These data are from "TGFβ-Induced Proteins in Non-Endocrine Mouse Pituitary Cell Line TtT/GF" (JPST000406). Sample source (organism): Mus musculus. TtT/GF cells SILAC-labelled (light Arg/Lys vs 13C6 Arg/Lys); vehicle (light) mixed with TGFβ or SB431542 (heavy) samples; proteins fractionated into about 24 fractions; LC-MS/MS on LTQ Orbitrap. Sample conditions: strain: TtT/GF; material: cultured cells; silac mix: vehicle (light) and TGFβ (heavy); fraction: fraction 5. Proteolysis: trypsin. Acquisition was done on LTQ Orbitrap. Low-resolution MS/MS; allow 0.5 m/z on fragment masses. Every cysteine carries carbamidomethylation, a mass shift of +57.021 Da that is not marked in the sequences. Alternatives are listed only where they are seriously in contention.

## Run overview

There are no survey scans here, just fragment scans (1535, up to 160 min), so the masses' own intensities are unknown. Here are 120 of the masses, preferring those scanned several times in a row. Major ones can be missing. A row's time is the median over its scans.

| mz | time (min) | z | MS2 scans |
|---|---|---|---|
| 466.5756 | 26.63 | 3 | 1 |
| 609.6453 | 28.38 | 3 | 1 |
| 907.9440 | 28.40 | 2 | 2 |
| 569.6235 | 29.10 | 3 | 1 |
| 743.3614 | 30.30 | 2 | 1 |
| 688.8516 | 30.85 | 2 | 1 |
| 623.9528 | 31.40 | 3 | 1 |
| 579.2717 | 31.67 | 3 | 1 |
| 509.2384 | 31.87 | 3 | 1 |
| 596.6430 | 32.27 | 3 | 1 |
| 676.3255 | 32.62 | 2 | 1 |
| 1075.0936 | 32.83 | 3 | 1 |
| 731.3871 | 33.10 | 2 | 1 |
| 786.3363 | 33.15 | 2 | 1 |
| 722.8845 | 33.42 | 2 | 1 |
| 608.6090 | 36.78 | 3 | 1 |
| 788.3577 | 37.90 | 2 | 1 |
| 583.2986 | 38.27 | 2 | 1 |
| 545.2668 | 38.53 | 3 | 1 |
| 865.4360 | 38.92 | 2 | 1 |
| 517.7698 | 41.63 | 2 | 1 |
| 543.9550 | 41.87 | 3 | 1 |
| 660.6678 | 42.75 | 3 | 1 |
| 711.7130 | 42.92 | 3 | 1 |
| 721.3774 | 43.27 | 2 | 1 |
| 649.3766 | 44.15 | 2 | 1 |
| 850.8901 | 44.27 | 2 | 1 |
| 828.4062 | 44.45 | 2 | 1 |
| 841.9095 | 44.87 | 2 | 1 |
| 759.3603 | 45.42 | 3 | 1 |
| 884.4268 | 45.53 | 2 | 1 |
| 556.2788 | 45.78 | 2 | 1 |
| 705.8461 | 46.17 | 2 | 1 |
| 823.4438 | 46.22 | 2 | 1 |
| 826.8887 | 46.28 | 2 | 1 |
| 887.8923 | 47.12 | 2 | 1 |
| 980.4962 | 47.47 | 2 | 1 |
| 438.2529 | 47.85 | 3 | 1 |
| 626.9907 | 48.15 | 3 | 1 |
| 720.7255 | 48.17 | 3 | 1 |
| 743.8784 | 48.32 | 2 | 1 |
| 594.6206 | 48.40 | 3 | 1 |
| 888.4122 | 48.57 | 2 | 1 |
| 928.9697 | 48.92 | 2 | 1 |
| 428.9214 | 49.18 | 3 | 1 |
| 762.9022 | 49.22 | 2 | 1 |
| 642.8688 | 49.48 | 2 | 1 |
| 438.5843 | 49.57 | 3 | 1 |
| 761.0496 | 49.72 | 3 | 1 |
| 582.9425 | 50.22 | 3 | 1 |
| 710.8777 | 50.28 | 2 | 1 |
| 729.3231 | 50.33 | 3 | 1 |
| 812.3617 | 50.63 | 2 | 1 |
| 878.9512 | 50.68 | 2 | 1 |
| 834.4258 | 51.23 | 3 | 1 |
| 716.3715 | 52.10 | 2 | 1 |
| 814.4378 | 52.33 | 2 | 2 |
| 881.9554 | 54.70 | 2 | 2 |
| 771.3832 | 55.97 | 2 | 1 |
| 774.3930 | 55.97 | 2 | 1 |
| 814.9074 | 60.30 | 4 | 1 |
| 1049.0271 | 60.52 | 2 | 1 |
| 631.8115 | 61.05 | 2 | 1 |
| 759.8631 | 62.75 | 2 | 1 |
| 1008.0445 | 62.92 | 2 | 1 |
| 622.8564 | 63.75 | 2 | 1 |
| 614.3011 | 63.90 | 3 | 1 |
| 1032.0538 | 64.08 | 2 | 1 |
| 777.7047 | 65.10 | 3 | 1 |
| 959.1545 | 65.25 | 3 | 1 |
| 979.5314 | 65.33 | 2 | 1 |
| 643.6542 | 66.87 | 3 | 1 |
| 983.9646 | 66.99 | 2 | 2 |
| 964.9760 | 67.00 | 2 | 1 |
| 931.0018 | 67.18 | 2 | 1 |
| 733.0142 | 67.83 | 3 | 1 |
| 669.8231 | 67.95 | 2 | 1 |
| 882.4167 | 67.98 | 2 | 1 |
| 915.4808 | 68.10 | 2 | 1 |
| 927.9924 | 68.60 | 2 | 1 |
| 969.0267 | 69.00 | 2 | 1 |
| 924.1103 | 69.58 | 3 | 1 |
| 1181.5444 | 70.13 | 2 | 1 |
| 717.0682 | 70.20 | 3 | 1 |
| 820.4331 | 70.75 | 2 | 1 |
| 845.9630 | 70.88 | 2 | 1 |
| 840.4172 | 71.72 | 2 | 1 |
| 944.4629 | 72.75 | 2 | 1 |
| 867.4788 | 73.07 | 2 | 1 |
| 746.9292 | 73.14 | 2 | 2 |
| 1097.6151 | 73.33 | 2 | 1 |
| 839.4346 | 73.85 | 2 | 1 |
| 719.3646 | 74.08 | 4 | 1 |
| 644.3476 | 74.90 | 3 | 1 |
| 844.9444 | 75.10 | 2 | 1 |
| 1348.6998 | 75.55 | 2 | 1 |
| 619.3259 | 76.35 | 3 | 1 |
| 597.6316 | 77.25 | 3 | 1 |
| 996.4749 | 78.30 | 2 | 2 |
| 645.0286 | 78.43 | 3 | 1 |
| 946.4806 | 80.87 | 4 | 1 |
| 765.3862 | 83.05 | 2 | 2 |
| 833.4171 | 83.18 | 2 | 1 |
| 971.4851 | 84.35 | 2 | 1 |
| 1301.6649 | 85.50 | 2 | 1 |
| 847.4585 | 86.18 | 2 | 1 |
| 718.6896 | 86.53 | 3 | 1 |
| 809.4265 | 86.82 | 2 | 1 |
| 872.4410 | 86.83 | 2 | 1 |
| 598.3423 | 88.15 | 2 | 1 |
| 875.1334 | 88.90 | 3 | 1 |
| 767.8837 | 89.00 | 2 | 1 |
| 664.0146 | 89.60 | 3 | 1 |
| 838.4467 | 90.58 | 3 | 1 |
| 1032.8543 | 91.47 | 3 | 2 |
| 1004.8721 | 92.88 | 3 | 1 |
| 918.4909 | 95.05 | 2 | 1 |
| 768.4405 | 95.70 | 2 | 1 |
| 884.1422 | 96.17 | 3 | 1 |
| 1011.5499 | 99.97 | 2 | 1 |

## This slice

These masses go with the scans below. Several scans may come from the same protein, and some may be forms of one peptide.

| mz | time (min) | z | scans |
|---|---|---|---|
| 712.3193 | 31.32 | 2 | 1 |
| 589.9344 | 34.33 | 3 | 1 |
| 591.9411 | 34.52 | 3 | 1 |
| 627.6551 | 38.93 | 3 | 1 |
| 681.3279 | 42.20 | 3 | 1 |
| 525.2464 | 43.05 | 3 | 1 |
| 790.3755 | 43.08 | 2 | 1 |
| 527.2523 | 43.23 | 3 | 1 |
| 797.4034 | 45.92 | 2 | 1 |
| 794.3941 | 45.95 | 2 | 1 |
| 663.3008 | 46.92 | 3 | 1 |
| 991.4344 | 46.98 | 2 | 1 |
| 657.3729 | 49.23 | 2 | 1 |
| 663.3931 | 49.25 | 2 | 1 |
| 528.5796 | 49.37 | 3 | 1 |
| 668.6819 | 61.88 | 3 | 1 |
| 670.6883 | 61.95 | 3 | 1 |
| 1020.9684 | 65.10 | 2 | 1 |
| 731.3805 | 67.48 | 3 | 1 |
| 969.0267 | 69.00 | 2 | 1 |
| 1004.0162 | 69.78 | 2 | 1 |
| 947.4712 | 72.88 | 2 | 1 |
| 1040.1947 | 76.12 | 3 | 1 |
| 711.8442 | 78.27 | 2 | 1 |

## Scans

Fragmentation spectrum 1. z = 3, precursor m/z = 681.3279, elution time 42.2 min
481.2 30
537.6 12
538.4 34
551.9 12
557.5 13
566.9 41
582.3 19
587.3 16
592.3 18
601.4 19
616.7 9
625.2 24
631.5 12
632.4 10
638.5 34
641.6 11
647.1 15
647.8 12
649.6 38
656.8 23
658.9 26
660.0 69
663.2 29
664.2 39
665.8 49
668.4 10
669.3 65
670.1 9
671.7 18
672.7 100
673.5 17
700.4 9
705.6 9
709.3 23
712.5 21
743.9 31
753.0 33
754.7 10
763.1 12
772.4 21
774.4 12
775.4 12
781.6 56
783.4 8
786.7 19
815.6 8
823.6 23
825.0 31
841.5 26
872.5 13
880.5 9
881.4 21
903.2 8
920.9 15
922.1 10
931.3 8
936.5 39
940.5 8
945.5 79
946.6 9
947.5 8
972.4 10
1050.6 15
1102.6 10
Peptide candidates:
- GHAYSVTGAEEVESSGSLQK[Label:13C(6)] (0.99)
Source protein: Calpain-2 catalytic subunit (Capn2, O08529)
Peaks accounted for: 481.2 y4; 538.4 y5; 625.2 y6; 712.5 y7; 841.5 y8; 940.5 y9; 664.2 y13²⁺; 1102.6 b11; 551.9 b11²⁺; 601.4 b12²⁺; 665.8 b13²⁺; 709.3 b14²⁺; 753.0 b15²⁺; 781.6 b16²⁺; 825.0 b17²⁺; 881.4 b18²⁺; 945.5 b19²⁺

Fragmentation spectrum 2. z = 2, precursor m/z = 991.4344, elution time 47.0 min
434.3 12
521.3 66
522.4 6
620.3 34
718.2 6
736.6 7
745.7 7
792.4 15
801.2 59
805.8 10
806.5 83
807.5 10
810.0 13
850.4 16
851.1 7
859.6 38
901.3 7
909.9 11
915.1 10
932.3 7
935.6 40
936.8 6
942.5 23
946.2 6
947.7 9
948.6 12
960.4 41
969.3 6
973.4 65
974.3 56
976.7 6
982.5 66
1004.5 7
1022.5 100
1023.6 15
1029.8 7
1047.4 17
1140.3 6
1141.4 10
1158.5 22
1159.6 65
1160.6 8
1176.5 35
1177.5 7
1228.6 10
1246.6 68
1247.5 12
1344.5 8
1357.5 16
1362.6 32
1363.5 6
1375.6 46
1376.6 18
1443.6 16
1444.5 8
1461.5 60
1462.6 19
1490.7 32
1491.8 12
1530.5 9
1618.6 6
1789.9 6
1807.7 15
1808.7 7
Peptide candidates:
- YTVQDESHSEWVSCVR (0.99)
Source protein: Small ribosomal subunit protein RACK1 (Rack1, P68040)
Peaks accounted for: 434.3 y3; 521.3 y4; 620.3 y5; 806.5 y6; 935.6 y7; 1022.5 y8; 1159.6 y9; 1246.6 y10; 1375.6 y11; 1490.7 y12; 745.7 y12²⁺; 1618.6 y13; 810.0 y13²⁺; 859.6 y14²⁺; 909.9 y15²⁺; 960.4 b8; 1047.4 b9; 1176.5 b10; 1362.6 b11; 1461.5 b12; 1807.7 b15; 1004.5 y8-H2O; 1228.6 y10-H2O; 850.4 y14-H2O²⁺; 718.2 b6-H2O; 942.5 b8-H2O; 1158.5 b10-H2O; 1344.5 b11-H2O; 1443.6 b12-H2O; 1530.5 b13-H2O; 1789.9 b15-H2O; 982.5 prec-H2O²⁺; 522.4 y4 isotope; 807.5 y6 isotope; 1023.6 y8 isotope; 1160.6 y9 isotope; 1177.5 b10 isotope; 1247.5 y10 isotope; 1363.5 b11 isotope; 1376.6 y11 isotope; 1444.5 b12-H2O isotope; 1462.6 b12 isotope; 1491.8 y12 isotope; 1808.7 b15 isotope

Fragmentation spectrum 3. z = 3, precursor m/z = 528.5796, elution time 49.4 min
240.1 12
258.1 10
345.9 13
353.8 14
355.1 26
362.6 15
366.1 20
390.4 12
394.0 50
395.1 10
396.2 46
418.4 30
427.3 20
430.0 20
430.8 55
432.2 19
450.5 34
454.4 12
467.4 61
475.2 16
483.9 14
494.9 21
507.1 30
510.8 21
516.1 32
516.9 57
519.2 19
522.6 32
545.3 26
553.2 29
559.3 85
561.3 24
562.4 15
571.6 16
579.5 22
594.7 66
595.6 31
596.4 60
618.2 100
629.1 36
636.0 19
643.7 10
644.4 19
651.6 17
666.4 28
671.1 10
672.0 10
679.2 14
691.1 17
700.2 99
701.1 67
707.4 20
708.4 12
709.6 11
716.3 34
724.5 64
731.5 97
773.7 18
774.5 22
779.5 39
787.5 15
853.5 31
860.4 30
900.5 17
Peptide candidates:
- HMMAFIEQEANEK[Label:13C(6)] (0.99)
Source protein: V-type proton ATPase subunit E 1 (Atp6v1e1, P50518) (or a close relative)
Peaks accounted for: 396.2 y3; 467.4 y4; 596.4 y5; 853.5 y7; 427.3 y7²⁺; 483.9 y8²⁺; 618.2 b5; 731.5 b6; 860.4 b7; 430.8 b7²⁺; 494.9 b8²⁺; 559.3 b9²⁺; 594.7 b10²⁺; 716.3 b12²⁺; 707.4 b12-H2O²⁺ or y6-NH3

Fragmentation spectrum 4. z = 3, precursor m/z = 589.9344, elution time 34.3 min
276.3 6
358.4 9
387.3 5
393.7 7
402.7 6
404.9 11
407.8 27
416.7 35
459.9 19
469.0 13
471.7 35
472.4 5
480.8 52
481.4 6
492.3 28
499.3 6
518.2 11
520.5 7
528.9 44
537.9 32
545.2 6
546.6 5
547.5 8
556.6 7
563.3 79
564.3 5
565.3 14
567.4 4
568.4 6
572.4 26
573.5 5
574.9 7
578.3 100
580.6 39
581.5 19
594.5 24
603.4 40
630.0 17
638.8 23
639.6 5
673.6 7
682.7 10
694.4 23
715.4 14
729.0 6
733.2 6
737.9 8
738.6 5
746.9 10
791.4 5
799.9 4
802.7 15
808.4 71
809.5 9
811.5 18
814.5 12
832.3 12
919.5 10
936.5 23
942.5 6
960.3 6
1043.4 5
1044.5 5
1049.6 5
Peptide candidates:
- EHHLSEVQNMASEEK (0.99)
Source protein: Isocitrate dehydrogenase [NAD] subunit, mitochondrial (Idh3b, Q91VA7)
Peaks accounted for: 276.3 y2; 492.3 y4; 563.3 y5; 694.4 y6; 808.4 y7; 404.9 y7²⁺; 936.5 y8; 469.0 y8²⁺; 518.2 y9²⁺; 733.2 b6; 832.3 b7; 416.7 b7²⁺; 960.3 b8; 480.8 b8²⁺; 537.9 b9²⁺; 603.4 b10²⁺; 638.8 b11²⁺; 746.9 b13²⁺; 387.3 y3-H2O; 545.2 y5-H2O; 791.4 y7-NH3; 919.5 y8-NH3; 459.9 y8-H2O²⁺; 499.3 b4-H2O; 715.4 b6-H2O; 407.8 b7-H2O²⁺; 942.5 b8-H2O; 528.9 b9-H2O²⁺; 594.5 b10-H2O²⁺; 630.0 b11-H2O²⁺; 737.9 b13-H2O²⁺; 682.7 b12²⁺ or y12²⁺; 564.3 y5 isotope; 809.5 y7 isotope

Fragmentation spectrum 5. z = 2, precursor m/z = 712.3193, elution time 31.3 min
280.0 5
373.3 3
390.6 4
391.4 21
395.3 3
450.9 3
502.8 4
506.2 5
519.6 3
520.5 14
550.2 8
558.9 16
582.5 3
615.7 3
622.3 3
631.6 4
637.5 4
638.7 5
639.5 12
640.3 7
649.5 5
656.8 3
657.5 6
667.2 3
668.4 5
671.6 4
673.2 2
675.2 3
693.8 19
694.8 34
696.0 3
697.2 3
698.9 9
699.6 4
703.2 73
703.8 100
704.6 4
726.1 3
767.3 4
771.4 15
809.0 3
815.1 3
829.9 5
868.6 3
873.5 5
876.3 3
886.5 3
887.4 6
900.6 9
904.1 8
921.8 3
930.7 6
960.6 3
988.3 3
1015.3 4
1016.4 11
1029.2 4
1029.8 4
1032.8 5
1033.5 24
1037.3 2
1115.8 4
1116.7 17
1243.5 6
Peptide candidates:
- CFSEENHEPLR[Label:13C(6)] (0.99)
Source protein: Vacuolar protein sorting-associated protein 35 (Vps35, Q9EQH3)
Peaks accounted for: 391.4 y3; 520.5 y4; 657.5 y5; 771.4 y6; 900.6 y7; 1116.7 y9; 558.9 y9²⁺; 395.3 b3; 767.3 b6; 1033.5 b8; 1243.5 b10; 373.3 y3-H2O; 639.5 y5-H2O; 506.2 b4-H2O; 886.5 b7-H2O; 887.4 b7-NH3; 1016.4 b8-NH3; 703.2 prec-H2O²⁺

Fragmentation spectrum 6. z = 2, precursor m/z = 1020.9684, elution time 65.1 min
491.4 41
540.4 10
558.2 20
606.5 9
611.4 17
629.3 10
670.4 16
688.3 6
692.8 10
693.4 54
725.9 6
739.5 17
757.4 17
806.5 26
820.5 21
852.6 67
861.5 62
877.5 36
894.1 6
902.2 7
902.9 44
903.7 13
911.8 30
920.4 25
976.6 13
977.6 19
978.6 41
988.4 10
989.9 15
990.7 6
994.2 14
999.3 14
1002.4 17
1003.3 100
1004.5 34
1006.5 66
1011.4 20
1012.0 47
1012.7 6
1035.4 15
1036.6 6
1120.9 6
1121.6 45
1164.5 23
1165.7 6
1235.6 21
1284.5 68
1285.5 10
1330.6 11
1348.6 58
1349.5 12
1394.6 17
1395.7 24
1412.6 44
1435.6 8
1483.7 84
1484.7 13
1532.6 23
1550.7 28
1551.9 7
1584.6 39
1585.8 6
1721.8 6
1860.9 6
Peptide candidates:
- AFTHTAQYDEAISDYFR[Label:13C(6)] (0.99)
Source protein: Bifunctional purine biosynthesis protein ATIC (Atic, Q9CWJ9)
Peaks accounted for: 491.4 y3; 606.5 y4; 693.4 y5; 806.5 y6; 877.5 y7; 1006.5 y8; 1121.6 y9; 1284.5 y10; 1412.6 y11; 1483.7 y12; 1584.6 y13; 1721.8 y14; 861.5 y14²⁺; 911.8 y15²⁺; 558.2 b5; 629.3 b6; 757.4 b7; 920.4 b8; 1035.4 b9; 1164.5 b10; 1235.6 b11; 1348.6 b12; 1435.6 b13; 1550.7 b14; 1860.9 b16; 988.4 y8-H2O; 1394.6 y11-H2O; 1395.7 y11-NH3; 852.6 y14-H2O²⁺; 976.6 y16-H2O²⁺; 611.4 b6-H2O; 739.5 b7-H2O; 1330.6 b12-H2O; 1012.0 prec-H2O²⁺; 1012.7 prec-NH3²⁺; 1036.6 b9 isotope; 1165.7 b10 isotope; 1285.5 y10 isotope; 1349.5 b12 isotope; 1484.7 y12 isotope; 1585.8 y13 isotope

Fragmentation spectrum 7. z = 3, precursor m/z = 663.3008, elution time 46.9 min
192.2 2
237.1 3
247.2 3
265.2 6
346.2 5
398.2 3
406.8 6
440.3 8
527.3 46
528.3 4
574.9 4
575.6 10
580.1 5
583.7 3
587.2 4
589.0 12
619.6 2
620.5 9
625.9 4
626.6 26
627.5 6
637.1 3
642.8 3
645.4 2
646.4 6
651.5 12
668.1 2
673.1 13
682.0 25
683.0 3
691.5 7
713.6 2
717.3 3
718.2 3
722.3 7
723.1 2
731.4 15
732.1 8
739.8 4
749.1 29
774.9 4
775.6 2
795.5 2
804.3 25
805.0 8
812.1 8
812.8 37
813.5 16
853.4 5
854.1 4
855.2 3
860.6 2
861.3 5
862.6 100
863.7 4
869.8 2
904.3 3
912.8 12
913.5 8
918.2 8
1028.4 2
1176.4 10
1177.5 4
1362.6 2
Compared with scan 2, this peptide measures about 6.03 Da heavier. The peaks in common include that scan's b10 and b11. Shifted by that mass, divided by the ion's charge: scan 2's y3 to 440.3, y4 to 527.3, y8 to 1028.4, y12²⁺ to 749.1, y13²⁺ to 812.8.
Peptide candidates:
- YTVQDESHSEWVSCVR[Label:13C(6)] (0.99)
Source protein: Small ribosomal subunit protein RACK1 (Rack1, P68040)
Peaks accounted for: 440.3 y3; 527.3 y4; 406.8 y6²⁺; 1028.4 y8; 691.5 y11²⁺; 749.1 y12²⁺; 812.8 y13²⁺; 862.6 y14²⁺; 575.6 y14³⁺; 912.8 y15²⁺; 265.2 b2; 1176.4 b10; 589.0 b10²⁺; 1362.6 b11; 682.0 b11²⁺; 731.4 b12²⁺; 774.9 b13²⁺; 247.2 b2-H2O; 346.2 b3-H2O; 673.1 b11-H2O²⁺; 237.1 a2; 626.6 y5 or y10²⁺; 804.3 y13-H2O²⁺ or y13-NH3²⁺; 528.3 y4 isotope; 1177.5 b10 isotope

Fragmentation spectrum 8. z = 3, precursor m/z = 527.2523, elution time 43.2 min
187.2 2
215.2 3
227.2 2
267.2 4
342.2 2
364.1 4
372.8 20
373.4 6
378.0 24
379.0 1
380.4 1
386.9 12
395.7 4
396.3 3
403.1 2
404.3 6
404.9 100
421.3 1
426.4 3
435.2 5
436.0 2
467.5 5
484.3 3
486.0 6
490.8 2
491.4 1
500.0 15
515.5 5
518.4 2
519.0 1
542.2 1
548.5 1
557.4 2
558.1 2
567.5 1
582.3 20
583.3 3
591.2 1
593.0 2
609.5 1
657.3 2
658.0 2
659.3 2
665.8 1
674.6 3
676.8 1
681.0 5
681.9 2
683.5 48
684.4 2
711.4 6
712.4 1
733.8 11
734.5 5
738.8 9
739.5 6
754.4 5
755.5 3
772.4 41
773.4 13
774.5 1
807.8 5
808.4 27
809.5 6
Peptide candidates:
- LTWHAYPEDAENK[Label:13C(6)] (0.99)
Source protein: Chromobox protein homolog 5 (Cbx5, Q61686)
Peaks accounted for: 267.2 y2; 396.3 y3; 582.3 y5; 711.4 y6; 808.4 y7; 404.9 y7²⁺; 683.5 y11²⁺; 733.8 y12²⁺; 215.2 b2; 772.4 b6; 386.9 b6²⁺; 435.2 b7²⁺; 500.0 b8²⁺; 557.4 b9²⁺; 593.0 b10²⁺; 754.4 b6-H2O; 378.0 b6-H2O²⁺; 583.3 y5 isotope; 712.4 y6 isotope; 755.5 b6-H2O isotope; 773.4 b6 isotope; 809.5 y7 isotope

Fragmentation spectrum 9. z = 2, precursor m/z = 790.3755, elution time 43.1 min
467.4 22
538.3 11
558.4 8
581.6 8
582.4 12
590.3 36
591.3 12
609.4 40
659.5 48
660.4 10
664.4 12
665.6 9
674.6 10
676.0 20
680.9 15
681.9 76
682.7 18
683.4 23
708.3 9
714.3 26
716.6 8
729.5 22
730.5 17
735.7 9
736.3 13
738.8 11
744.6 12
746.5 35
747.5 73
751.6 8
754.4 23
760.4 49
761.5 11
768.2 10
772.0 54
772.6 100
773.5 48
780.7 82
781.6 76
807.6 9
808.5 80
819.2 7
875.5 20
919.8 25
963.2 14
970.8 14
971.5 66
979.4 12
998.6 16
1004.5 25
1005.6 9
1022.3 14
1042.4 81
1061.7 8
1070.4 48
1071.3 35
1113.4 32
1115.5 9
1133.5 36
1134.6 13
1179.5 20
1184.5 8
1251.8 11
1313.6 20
The same neutral mass as scan 8, at another charge and at about the same time. Shared peaks include that scan's b6, y5, y7 and y11²⁺.
Peptide candidates:
- LTWHAYPEDAENK[Label:13C(6)] (0.99)
Source protein: Chromobox protein homolog 5 (Cbx5, Q61686)
Peaks accounted for: 467.4 y4; 582.4 y5; 808.5 y7; 971.5 y8; 1042.4 y9; 1179.5 y10; 590.3 y10²⁺; 683.4 y11²⁺; 538.3 b4; 609.4 b5; 772.6 b6; 998.6 b8; 1113.4 b9; 1184.5 b10; 1313.6 b11; 754.4 b6-H2O; 773.5 b6 isotope

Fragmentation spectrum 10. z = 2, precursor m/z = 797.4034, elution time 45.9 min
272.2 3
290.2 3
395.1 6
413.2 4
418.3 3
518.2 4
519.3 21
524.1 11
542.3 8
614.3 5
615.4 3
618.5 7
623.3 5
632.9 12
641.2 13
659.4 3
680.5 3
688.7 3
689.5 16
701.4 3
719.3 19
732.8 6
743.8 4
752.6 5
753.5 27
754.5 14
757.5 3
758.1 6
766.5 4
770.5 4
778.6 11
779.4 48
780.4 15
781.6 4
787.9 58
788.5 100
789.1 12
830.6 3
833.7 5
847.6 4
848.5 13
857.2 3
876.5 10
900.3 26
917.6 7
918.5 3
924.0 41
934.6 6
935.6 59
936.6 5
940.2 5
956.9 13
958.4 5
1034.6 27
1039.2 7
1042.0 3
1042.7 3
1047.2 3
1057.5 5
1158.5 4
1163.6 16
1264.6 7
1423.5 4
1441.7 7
Peptide candidates:
- ESLTEVSETVTQHK[Label:13C(6)] (0.99)
Source protein: Reticulon-4 (Rtn4, Q99P72)
Peaks accounted for: 290.2 y2; 418.3 y3; 519.3 y4; 618.5 y5; 719.3 y6; 848.5 y7; 935.6 y8; 1034.6 y9; 1163.6 y10; 1264.6 y11; 632.9 y11²⁺; 689.5 y12²⁺; 659.4 b6; 1441.7 b13; 272.2 y2-H2O; 701.4 y6-H2O; 917.6 y8-H2O; 413.2 b4-H2O; 542.3 b5-H2O; 641.2 b6-H2O; 958.4 b9-H2O; 1057.5 b10-H2O; 1158.5 b11-H2O; 788.5 prec-H2O²⁺; 936.6 y8 isotope

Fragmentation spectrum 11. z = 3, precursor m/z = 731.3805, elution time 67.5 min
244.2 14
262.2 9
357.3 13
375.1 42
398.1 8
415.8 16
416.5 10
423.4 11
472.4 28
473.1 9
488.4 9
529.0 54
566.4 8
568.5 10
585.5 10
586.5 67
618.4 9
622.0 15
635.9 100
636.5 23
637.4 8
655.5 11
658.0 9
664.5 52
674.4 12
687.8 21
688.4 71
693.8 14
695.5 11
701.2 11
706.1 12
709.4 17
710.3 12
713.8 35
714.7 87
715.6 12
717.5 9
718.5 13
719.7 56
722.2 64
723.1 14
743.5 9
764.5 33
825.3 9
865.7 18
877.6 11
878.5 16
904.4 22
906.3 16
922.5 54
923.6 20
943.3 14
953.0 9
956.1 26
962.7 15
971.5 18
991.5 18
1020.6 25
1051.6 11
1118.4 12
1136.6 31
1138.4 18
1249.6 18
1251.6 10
Peptide candidates:
- LHDVEHVLIDVGTGYYVEK[Label:13C(6)] (0.99)
Source protein: Prefoldin subunit 5 (Pfdn5, Q9WU28)
Peaks accounted for: 764.5 y6; 865.7 y7; 922.5 y8; 1136.6 y10; 1249.6 y11; 971.5 y17²⁺; 415.8 b7²⁺; 472.4 b8²⁺; 529.0 b9²⁺; 586.5 b10²⁺; 635.9 b11²⁺; 664.5 b12²⁺; 714.7 b13²⁺; 743.5 b14²⁺; 825.3 b15²⁺; 956.1 b17²⁺; 1020.6 b18²⁺; 904.4 y8-H2O; 655.5 b12-H2O²⁺; 706.1 b13-H2O²⁺; 566.4 a5; 923.6 y8 isotope

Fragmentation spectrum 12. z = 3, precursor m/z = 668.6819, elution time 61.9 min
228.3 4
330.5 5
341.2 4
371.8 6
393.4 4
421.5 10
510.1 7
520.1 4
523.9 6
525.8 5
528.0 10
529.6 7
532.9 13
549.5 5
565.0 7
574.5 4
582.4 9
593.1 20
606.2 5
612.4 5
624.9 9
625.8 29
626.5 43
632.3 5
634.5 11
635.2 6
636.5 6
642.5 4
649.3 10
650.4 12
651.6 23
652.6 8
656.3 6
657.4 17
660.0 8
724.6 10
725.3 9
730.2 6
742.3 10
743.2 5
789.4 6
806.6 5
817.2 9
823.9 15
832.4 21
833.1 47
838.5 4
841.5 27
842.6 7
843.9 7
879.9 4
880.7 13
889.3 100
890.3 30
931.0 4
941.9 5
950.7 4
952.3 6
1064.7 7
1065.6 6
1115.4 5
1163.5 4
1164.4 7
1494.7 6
Peptide candidates:
- NLLSEHEQLVVTLEDHK (0.99)
Source protein: Golgi integral membrane protein 4 (Golim4, D3YVW2)
Peaks accounted for: 742.3 y6; 371.8 y6²⁺; 841.5 y7; 421.5 y7²⁺; 724.6 y12²⁺; 832.4 y14²⁺; 889.3 y15²⁺; 593.1 y15³⁺; 228.3 b2; 341.2 b3; 1064.7 b9; 532.9 b9²⁺; 510.1 y4-H2O; 725.3 y6-NH3; 879.9 y15-H2O²⁺; 523.9 b9-H2O²⁺; 582.4 b10²⁺ or y10-H2O²⁺; 743.2 y6 isotope; 842.6 y7 isotope; 1065.6 b9 isotope

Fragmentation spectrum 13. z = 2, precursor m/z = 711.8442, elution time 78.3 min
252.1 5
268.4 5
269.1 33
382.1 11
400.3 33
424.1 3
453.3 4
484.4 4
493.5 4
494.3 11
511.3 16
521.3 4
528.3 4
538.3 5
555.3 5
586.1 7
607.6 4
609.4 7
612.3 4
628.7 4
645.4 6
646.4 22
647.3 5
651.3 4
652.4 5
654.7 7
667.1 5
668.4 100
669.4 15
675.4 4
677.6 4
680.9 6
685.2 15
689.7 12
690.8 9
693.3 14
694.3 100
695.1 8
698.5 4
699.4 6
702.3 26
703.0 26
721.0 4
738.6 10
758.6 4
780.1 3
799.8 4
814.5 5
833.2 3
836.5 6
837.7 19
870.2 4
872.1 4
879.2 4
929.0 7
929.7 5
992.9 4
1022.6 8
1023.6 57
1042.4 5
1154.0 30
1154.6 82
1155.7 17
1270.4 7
Peptide candidates:
- MHMWVEDLLDK[Label:13C(6)] (0.99)
Source protein: Prenylcysteine oxidase 1 (Pcyox1, Q9CQF9)
Peaks accounted for: 494.3 y4; 609.4 y5; 738.6 y6; 837.7 y7; 1023.6 y8; 1154.6 y9; 646.4 y10²⁺; 269.1 b2; 400.3 b3; 586.1 b4; 685.2 b5; 814.5 b6; 1042.4 b8; 1270.4 b10; 382.1 b3-H2O; 703.0 prec-H2O²⁺

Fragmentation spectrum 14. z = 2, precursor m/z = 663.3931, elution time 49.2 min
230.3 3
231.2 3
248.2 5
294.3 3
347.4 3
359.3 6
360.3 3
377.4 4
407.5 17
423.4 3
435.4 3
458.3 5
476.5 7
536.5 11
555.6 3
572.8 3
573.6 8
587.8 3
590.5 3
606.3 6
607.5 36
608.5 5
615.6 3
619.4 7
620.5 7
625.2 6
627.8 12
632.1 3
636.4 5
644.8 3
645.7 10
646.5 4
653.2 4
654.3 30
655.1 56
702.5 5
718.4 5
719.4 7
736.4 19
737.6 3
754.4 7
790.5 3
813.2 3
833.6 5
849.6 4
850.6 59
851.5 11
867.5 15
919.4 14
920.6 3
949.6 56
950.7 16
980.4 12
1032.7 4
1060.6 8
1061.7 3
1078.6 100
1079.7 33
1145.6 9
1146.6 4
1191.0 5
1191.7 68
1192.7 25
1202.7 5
Peptide candidates:
- K[Label:13C(6)]LEVNEAELLR[Label:13C(6)] (0.99)
Source protein: Caveolae-associated protein 1 (Cavin1, O54724)
Peaks accounted for: 294.3 y2; 407.5 y3; 536.5 y4; 607.5 y5; 736.4 y6; 850.6 y7; 949.6 y8; 1078.6 y9; 1191.7 y10; 248.2 b2; 377.4 b3; 476.5 b4; 790.5 b7; 919.4 b8; 1032.7 b9; 1145.6 b10; 718.4 y6-H2O; 1060.6 y9-H2O; 230.3 b2-H2O; 359.3 b3-H2O; 458.3 b4-H2O; 702.5 b6-NH3; 654.3 prec-H2O²⁺; 608.5 y5 isotope; 737.6 y6 isotope; 851.5 y7 isotope; 950.7 y8 isotope; 1079.7 y9 isotope; 1146.6 b10 isotope; 1192.7 y10 isotope

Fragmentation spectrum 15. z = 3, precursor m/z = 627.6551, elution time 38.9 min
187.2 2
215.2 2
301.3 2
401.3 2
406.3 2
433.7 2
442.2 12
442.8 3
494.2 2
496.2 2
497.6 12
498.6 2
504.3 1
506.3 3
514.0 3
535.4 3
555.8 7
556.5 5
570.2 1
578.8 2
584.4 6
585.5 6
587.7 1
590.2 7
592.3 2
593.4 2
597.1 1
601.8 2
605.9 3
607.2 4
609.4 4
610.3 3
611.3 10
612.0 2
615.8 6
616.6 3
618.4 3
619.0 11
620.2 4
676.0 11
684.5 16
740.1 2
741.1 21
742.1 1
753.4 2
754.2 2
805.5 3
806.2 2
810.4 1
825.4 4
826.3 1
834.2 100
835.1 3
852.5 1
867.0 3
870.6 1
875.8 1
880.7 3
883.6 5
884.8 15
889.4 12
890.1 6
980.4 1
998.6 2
Peptide candidates:
- LTGELQEVQPNHEAGPR[Label:13C(6)] (0.99)
Source protein: Golgi integral membrane protein 4 (Golim4, D3YVW2)
Peaks accounted for: 535.4 y5; 883.6 y8; 442.2 y8²⁺; 506.3 y9²⁺; 555.8 y10²⁺; 684.5 y12²⁺; 741.1 y13²⁺; 805.5 y14²⁺; 834.2 y15²⁺; 884.8 y16²⁺; 215.2 b2; 611.3 y11-H2O²⁺; 497.6 y9-H2O²⁺ or y9-NH3²⁺

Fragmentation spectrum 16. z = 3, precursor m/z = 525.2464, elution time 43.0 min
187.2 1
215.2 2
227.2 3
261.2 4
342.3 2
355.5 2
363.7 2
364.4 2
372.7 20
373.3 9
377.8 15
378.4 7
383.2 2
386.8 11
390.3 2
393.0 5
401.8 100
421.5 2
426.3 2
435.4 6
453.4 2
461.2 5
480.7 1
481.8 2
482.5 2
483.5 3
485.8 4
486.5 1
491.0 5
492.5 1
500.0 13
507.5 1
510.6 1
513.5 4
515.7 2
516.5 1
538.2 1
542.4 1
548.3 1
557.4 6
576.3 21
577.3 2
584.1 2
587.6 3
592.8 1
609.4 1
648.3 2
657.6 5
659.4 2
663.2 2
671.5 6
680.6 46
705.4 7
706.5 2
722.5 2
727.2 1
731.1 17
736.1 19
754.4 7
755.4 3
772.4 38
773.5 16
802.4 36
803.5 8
Relative to scan 8, this peptide measures about 6.02 Da lighter. Shared peaks include scan 8's b6, b6²⁺, b7²⁺, b8²⁺ and b9²⁺. Shifted by that mass, divided by the ion's charge: that scan's y2 to 261.2, y5 to 576.3, y6 to 705.4, y7 to 802.4, y7²⁺ to 401.8.
Peptide candidates:
- LTWHAYPEDAENK (0.99)
Source protein: Chromobox protein homolog 5 (Cbx5, Q61686)
Peaks accounted for: 261.2 y2; 461.2 y4; 576.3 y5; 705.4 y6; 802.4 y7; 401.8 y7²⁺; 680.6 y11²⁺; 731.1 y12²⁺; 772.4 b6; 386.8 b6²⁺; 435.4 b7²⁺; 500.0 b8²⁺; 557.4 b9²⁺; 754.4 b6-H2O; 377.8 b6-H2O²⁺; 426.3 b7-H2O²⁺; 373.3 a3; 577.3 y5 isotope; 706.5 y6 isotope; 755.4 b6-H2O isotope; 773.5 b6 isotope; 803.5 y7 isotope

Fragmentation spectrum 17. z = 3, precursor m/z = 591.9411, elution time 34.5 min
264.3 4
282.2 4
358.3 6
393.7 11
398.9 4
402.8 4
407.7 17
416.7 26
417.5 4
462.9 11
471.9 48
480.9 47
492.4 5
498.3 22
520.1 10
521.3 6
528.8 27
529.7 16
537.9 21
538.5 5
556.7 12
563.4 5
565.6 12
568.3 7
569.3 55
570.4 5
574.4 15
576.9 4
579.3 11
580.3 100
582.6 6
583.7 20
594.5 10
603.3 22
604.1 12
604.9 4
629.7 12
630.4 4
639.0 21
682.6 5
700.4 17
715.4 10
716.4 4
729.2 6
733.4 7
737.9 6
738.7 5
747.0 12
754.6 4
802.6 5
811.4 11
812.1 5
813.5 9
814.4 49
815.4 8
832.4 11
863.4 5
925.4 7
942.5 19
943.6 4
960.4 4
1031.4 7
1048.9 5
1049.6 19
Relative to scan 4, the neutral mass is about 6.02 Da heavier. Shared peaks include that scan's b7, b7²⁺, b8, b8²⁺, b9²⁺, b10²⁺, b11²⁺ and b13²⁺. Shifted by that mass: scan 4's y2 to 282.2, y4 to 498.3, y5 to 569.3, y6 to 700.4, y7 to 814.4.
Peptide candidates:
- EHHLSEVQNMASEEK[Label:13C(6)] (0.99)
Source protein: Isocitrate dehydrogenase [NAD] subunit, mitochondrial (Idh3b, Q91VA7)
Peaks accounted for: 282.2 y2; 498.3 y4; 569.3 y5; 700.4 y6; 814.4 y7; 942.5 y8; 471.9 y8²⁺; 754.6 y13²⁺; 733.4 b6; 832.4 b7; 416.7 b7²⁺; 960.4 b8; 480.9 b8²⁺; 537.9 b9²⁺; 603.3 b10²⁺; 639.0 b11²⁺; 747.0 b13²⁺; 811.4 b14²⁺; 925.4 y8-NH3; 462.9 y8-H2O²⁺; 715.4 b6-H2O; 528.8 b9-H2O²⁺; 594.5 b10-H2O²⁺; 407.7 y7²⁺ or b7-H2O²⁺; 629.7 y11²⁺ or b11-H2O²⁺; 570.4 y5 isotope; 716.4 b6-H2O isotope; 815.4 y7 isotope; 943.6 y8 isotope

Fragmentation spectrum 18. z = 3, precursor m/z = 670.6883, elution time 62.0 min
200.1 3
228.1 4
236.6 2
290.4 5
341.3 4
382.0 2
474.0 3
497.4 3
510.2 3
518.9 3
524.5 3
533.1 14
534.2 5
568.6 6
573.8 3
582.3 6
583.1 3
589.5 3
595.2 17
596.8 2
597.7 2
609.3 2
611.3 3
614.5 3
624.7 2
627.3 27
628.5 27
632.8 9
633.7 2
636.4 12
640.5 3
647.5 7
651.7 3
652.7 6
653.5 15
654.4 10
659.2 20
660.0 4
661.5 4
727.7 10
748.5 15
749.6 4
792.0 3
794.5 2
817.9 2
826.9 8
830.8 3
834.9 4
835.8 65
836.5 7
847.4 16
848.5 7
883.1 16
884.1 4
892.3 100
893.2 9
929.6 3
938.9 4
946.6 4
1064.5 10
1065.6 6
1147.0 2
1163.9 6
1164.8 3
Against scan 12, the neutral mass is about 6.02 Da heavier. Shared peaks include scan 12's b2, b3, b9 and b9²⁺. Shifted by that mass, divided by the ion's charge: scan 12's y6 to 748.5, y7 to 847.4, y12²⁺ to 727.7, y14²⁺ to 835.8, y15²⁺ to 892.3.
Peptide candidates:
- NLLSEHEQLVVTLEDHK[Label:13C(6)] (0.99)
Source protein: Golgi integral membrane protein 4 (Golim4, D3YVW2)
Peaks accounted for: 290.4 y2; 647.5 y5; 748.5 y6; 847.4 y7; 946.6 y8; 474.0 y8²⁺; 659.2 y11²⁺; 727.7 y12²⁺; 792.0 y13²⁺; 835.8 y14²⁺; 892.3 y15²⁺; 632.8 y16³⁺; 228.1 b2; 341.3 b3; 1064.5 b9; 533.1 b9²⁺; 1163.9 b10; 883.1 y15-H2O²⁺; 749.6 y6 isotope; 848.5 y7 isotope; 1065.6 b9 isotope; 1164.8 b10 isotope

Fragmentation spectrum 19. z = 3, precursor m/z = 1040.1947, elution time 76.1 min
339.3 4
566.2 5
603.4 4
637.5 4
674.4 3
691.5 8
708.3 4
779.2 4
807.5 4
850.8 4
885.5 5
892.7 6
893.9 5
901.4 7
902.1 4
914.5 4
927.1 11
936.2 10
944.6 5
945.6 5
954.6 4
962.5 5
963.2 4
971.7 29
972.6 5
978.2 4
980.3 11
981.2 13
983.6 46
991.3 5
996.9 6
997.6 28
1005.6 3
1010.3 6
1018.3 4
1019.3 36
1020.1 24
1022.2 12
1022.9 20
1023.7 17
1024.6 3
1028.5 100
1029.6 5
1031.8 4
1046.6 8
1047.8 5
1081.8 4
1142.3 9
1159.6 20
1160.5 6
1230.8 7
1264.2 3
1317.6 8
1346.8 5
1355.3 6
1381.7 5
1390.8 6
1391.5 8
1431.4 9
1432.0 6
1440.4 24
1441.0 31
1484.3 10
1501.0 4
Peptide candidates:
- EVESVTPEHCIFASNTSALPINQIAAVSK[Label:13C(6)] (0.85)
Source protein: Trifunctional enzyme subunit alpha, mitochondrial (Hadha, Q8BMS1)
Peaks accounted for: 339.3 y3; 1046.6 y10; 1159.6 y11; 1230.8 y12; 1317.6 y13; 997.6 y28³⁺; 850.8 b15²⁺; 901.4 b16²⁺; 1142.3 b21²⁺; 1355.3 b25²⁺; 1390.8 b26²⁺; 1440.4 b27²⁺; 971.7 b18-H2O²⁺; 1431.4 b27-H2O²⁺; 936.2 b17-H2O²⁺ or b17-NH3²⁺; 980.3 b18²⁺ or a9; 1047.8 y10 isotope; 1160.5 y11 isotope

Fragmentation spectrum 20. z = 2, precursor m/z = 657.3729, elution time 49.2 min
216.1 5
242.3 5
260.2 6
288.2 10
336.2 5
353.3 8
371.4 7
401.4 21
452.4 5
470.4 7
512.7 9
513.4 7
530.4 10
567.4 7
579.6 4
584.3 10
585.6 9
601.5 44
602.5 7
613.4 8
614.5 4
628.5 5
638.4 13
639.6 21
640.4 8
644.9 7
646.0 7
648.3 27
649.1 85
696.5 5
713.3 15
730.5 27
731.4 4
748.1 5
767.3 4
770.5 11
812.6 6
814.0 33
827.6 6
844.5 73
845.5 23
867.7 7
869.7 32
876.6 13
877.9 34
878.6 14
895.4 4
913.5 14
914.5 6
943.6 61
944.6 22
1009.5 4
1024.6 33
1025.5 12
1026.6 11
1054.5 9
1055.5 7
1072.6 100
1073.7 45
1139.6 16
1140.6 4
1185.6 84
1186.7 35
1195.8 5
Peptide candidates:
- KLEVNEAELLR (0.99)
Source protein: Caveolae-associated protein 1 (Cavin1, O54724)
Peaks accounted for: 288.2 y2; 401.4 y3; 530.4 y4; 601.5 y5; 730.5 y6; 844.5 y7; 943.6 y8; 1072.6 y9; 1185.6 y10; 242.3 b2; 371.4 b3; 470.4 b4; 584.3 b5; 713.3 b6; 913.5 b8; 1139.6 b10; 513.4 y4-NH3; 827.6 y7-NH3; 1054.5 y9-H2O; 353.3 b3-H2O; 452.4 b4-H2O; 567.4 b5-NH3; 767.3 b7-NH3; 895.4 b8-H2O; 1009.5 b9-NH3; 648.3 prec-H2O²⁺; 602.5 y5 isotope; 731.4 y6 isotope; 845.5 y7 isotope; 914.5 b8 isotope; 944.6 y8 isotope; 1055.5 y9-H2O isotope; 1073.7 y9 isotope; 1140.6 b10 isotope; 1186.7 y10 isotope

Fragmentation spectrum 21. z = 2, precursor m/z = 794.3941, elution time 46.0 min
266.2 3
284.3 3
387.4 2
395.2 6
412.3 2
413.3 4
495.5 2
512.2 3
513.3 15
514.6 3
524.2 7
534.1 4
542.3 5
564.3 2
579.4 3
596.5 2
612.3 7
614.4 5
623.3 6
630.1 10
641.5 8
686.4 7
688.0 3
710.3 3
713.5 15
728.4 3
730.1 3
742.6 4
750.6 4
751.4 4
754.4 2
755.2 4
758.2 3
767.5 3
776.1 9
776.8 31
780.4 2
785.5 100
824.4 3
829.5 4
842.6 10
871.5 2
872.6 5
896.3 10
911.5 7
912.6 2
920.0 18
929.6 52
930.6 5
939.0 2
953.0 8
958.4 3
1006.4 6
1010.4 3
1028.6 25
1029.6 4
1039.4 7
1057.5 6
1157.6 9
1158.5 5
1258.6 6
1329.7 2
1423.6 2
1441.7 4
Against scan 10, the neutral mass is about 6.02 Da lighter. Shifted by that mass: that scan's y2 to 284.3, y3 to 412.3, y4 to 513.3, y5 to 612.3, y6 to 713.5.
Peptide candidates:
- ESLTEVSETVTQHK (0.99)
Source protein: Reticulon-4 (Rtn4, Q99P72)
Peaks accounted for: 284.3 y2; 412.3 y3; 513.3 y4; 612.3 y5; 713.5 y6; 842.6 y7; 929.6 y8; 1028.6 y9; 1157.6 y10; 579.4 y10²⁺; 1258.6 y11; 630.1 y11²⁺; 686.4 y12²⁺; 730.1 y13²⁺; 266.2 y2-H2O; 395.2 y3-NH3; 824.4 y7-H2O; 911.5 y8-H2O; 542.3 b5-H2O; 641.5 b6-H2O; 728.4 b7-H2O; 1057.5 b10-H2O; 785.5 prec-H2O²⁺; 930.6 y8 isotope; 1029.6 y9 isotope

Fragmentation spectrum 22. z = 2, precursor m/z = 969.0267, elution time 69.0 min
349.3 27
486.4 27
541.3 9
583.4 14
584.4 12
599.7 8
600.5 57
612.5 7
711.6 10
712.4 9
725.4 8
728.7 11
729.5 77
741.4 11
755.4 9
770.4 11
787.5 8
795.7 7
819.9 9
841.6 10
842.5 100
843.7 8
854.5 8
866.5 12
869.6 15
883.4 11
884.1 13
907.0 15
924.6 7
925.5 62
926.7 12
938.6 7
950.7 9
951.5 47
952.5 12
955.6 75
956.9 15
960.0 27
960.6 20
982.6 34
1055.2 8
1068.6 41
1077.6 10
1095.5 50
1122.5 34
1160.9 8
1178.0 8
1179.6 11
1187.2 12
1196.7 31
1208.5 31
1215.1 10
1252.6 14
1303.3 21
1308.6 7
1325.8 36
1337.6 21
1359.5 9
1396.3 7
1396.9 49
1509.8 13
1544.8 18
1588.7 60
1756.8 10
Peptide candidates:
- AVQEIAEQLLLENHPAR[Label:13C(6)] (0.99)
Source protein: Dystonin (Dst, Q91ZU6)
Peaks accounted for: 349.3 y3; 486.4 y4; 600.5 y5; 729.5 y6; 842.5 y7; 955.6 y8; 1068.6 y9; 1196.7 y10; 1325.8 y11; 1396.9 y12; 1509.8 y13; 755.4 y13²⁺; 819.9 y14²⁺; 884.1 y15²⁺; 541.3 b5; 612.5 b6; 741.4 b7; 869.6 b8; 982.6 b9; 1095.5 b10; 1337.6 b12; 1588.7 b14; 1756.8 b16; 583.4 y5-NH3; 938.6 y8-NH3; 1179.6 y10-NH3; 1308.6 y11-NH3; 924.6 y16-H2O²⁺; 1077.6 b10-H2O; 960.0 prec-H2O²⁺; 843.7 y7 isotope

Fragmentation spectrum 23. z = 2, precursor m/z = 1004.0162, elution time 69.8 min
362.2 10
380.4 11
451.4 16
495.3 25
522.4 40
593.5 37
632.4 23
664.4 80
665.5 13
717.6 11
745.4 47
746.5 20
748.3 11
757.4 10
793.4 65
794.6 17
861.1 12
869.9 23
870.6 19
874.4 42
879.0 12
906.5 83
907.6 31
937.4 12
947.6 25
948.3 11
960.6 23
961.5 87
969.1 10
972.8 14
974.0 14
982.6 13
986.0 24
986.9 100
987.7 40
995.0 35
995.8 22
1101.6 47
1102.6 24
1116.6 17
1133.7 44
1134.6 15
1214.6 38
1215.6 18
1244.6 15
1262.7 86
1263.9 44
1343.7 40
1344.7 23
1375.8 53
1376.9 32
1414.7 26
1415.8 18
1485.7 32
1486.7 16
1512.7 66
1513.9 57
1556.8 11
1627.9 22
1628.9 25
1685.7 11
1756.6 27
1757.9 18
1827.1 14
Peptide candidates:
- LHEDHLEQVLEAAAQAAR[Label:13C(6)] (0.99)
Source protein: Exosome complex component RRP41 (Exosc4, Q921I9)
Peaks accounted for: 451.4 y4; 522.4 y5; 593.5 y6; 664.4 y7; 793.4 y8; 906.5 y9; 1133.7 y11; 1262.7 y12; 1375.8 y13; 1512.7 y14; 1627.9 y15; 947.6 y17²⁺; 380.4 b3; 495.3 b4; 632.4 b5; 745.4 b6; 874.4 b7; 1101.6 b9; 1214.6 b10; 1343.7 b11; 1414.7 b12; 1485.7 b13; 1556.8 b14; 1116.6 y11-NH3; 1244.6 y12-H2O; 362.2 b3-H2O; 995.0 prec-H2O²⁺; 665.5 y7 isotope; 746.5 b6 isotope; 794.6 y8 isotope; 907.6 y9 isotope; 1102.6 b9 isotope; 1134.6 y11 isotope; 1215.6 b10 isotope; 1344.7 b11 isotope; 1376.9 y13 isotope; 1415.8 b12 isotope; 1486.7 b13 isotope; 1628.9 y15 isotope

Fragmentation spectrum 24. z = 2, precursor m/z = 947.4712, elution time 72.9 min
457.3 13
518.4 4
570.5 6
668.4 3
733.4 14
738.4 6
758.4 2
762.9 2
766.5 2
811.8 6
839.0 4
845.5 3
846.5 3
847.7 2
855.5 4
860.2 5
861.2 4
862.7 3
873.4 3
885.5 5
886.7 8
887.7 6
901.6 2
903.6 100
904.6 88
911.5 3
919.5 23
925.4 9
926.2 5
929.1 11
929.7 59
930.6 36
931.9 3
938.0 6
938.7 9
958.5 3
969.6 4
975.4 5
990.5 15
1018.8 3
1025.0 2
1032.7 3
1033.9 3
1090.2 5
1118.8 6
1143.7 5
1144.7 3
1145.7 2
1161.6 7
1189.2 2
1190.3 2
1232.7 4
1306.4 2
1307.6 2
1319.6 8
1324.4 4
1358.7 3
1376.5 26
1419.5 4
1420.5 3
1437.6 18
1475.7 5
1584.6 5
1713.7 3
Peptide candidates:
- AISFVGSNQAGEYIFER[Label:13C(6)] (0.99)
Source protein: Methylmalonate-semialdehyde/malonate-semialdehyde dehydrogenase [acylating], mitochondrial (Aldh6a1, Q9EQ20)
Peaks accounted for: 457.3 y3; 570.5 y4; 733.4 y5; 919.5 y7; 990.5 y8; 1118.8 y9; 1232.7 y10; 1319.6 y11; 1376.5 y12; 1475.7 y13; 738.4 y13²⁺; 855.5 y15²⁺; 518.4 b5; 975.4 b10; 1032.7 b11; 1161.6 b12; 1437.6 b14; 1584.6 b15; 1713.7 b16; 845.5 y6-NH3; 901.6 y7-H2O; 1358.7 y12-H2O; 758.4 b8-H2O; 958.5 b10-NH3; 1307.6 b13-NH3; 938.7 prec-H2O²⁺

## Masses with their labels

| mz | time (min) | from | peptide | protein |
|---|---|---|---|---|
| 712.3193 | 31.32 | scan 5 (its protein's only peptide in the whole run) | CFSEENHEPLR[Label:13C(6)] | Vps35 (rests on one peptide) |
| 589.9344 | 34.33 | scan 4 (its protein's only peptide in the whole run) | EHHLSEVQNMASEEK | Idh3b (rests on one peptide) |
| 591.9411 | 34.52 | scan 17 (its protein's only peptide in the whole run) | EHHLSEVQNMASEEK[Label:13C(6)] | Idh3b (rests on one peptide) |
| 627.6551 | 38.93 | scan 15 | LTGELQEVQPNHEAGPR[Label:13C(6)] | Golim4 |
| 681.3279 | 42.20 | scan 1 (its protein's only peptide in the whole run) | GHAYSVTGAEEVESSGSLQK[Label:13C(6)] | Capn2 (rests on one peptide) |
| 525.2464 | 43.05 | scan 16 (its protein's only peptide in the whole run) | LTWHAYPEDAENK | Cbx5 (rests on one peptide) |
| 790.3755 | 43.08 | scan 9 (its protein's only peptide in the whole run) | LTWHAYPEDAENK[Label:13C(6)] | Cbx5 (rests on one peptide) |
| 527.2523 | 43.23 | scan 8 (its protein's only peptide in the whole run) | LTWHAYPEDAENK[Label:13C(6)] | Cbx5 (rests on one peptide) |
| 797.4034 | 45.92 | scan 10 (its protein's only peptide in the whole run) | ESLTEVSETVTQHK[Label:13C(6)] | Rtn4 (rests on one peptide) |
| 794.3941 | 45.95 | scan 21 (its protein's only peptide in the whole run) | ESLTEVSETVTQHK | Rtn4 (rests on one peptide) |
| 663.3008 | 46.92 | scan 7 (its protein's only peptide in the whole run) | YTVQDESHSEWVSCVR[Label:13C(6)] | Rack1 (rests on one peptide) |
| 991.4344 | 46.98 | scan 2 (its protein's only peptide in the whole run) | YTVQDESHSEWVSCVR | Rack1 (rests on one peptide) |
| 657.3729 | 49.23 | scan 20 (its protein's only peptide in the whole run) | KLEVNEAELLR | Cavin1 (rests on one peptide) |
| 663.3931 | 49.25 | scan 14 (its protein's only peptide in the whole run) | K[Label:13C(6)]LEVNEAELLR[Label:13C(6)] | Cavin1 (rests on one peptide) |
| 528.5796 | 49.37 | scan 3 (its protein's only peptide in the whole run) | HMMAFIEQEANEK[Label:13C(6)] | Atp6v1e1 (or a close relative) (rests on one peptide) |
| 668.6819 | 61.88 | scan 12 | NLLSEHEQLVVTLEDHK | Golim4 |
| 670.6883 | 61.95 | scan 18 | NLLSEHEQLVVTLEDHK[Label:13C(6)] | Golim4 |
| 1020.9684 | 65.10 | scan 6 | AFTHTAQYDEAISDYFR[Label:13C(6)] | Atic |
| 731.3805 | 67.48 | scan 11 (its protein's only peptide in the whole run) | LHDVEHVLIDVGTGYYVEK[Label:13C(6)] | Pfdn5 (rests on one peptide) |
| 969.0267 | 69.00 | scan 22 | AVQEIAEQLLLENHPAR[Label:13C(6)] | Dst |
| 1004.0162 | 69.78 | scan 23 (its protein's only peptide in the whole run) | LHEDHLEQVLEAAAQAAR[Label:13C(6)] | Exosc4 (rests on one peptide) |
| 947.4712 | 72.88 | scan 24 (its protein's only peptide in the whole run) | AISFVGSNQAGEYIFER[Label:13C(6)] | Aldh6a1 (rests on one peptide) |
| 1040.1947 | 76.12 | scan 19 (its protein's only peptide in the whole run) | EVESVTPEHCIFASNTSALPINQIAAVSK[Label:13C(6)] | Hadha (rests on one peptide) |
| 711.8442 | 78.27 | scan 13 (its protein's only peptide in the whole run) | MHMWVEDLLDK[Label:13C(6)] | Pcyox1 (rests on one peptide) |

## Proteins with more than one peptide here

- Scans 12, 15 and 18: 2 peptides of Golgi integral membrane protein 4 (Golim4, D3YVW2). These scans cover residues 205-221 and 276-292 of its 683 residues.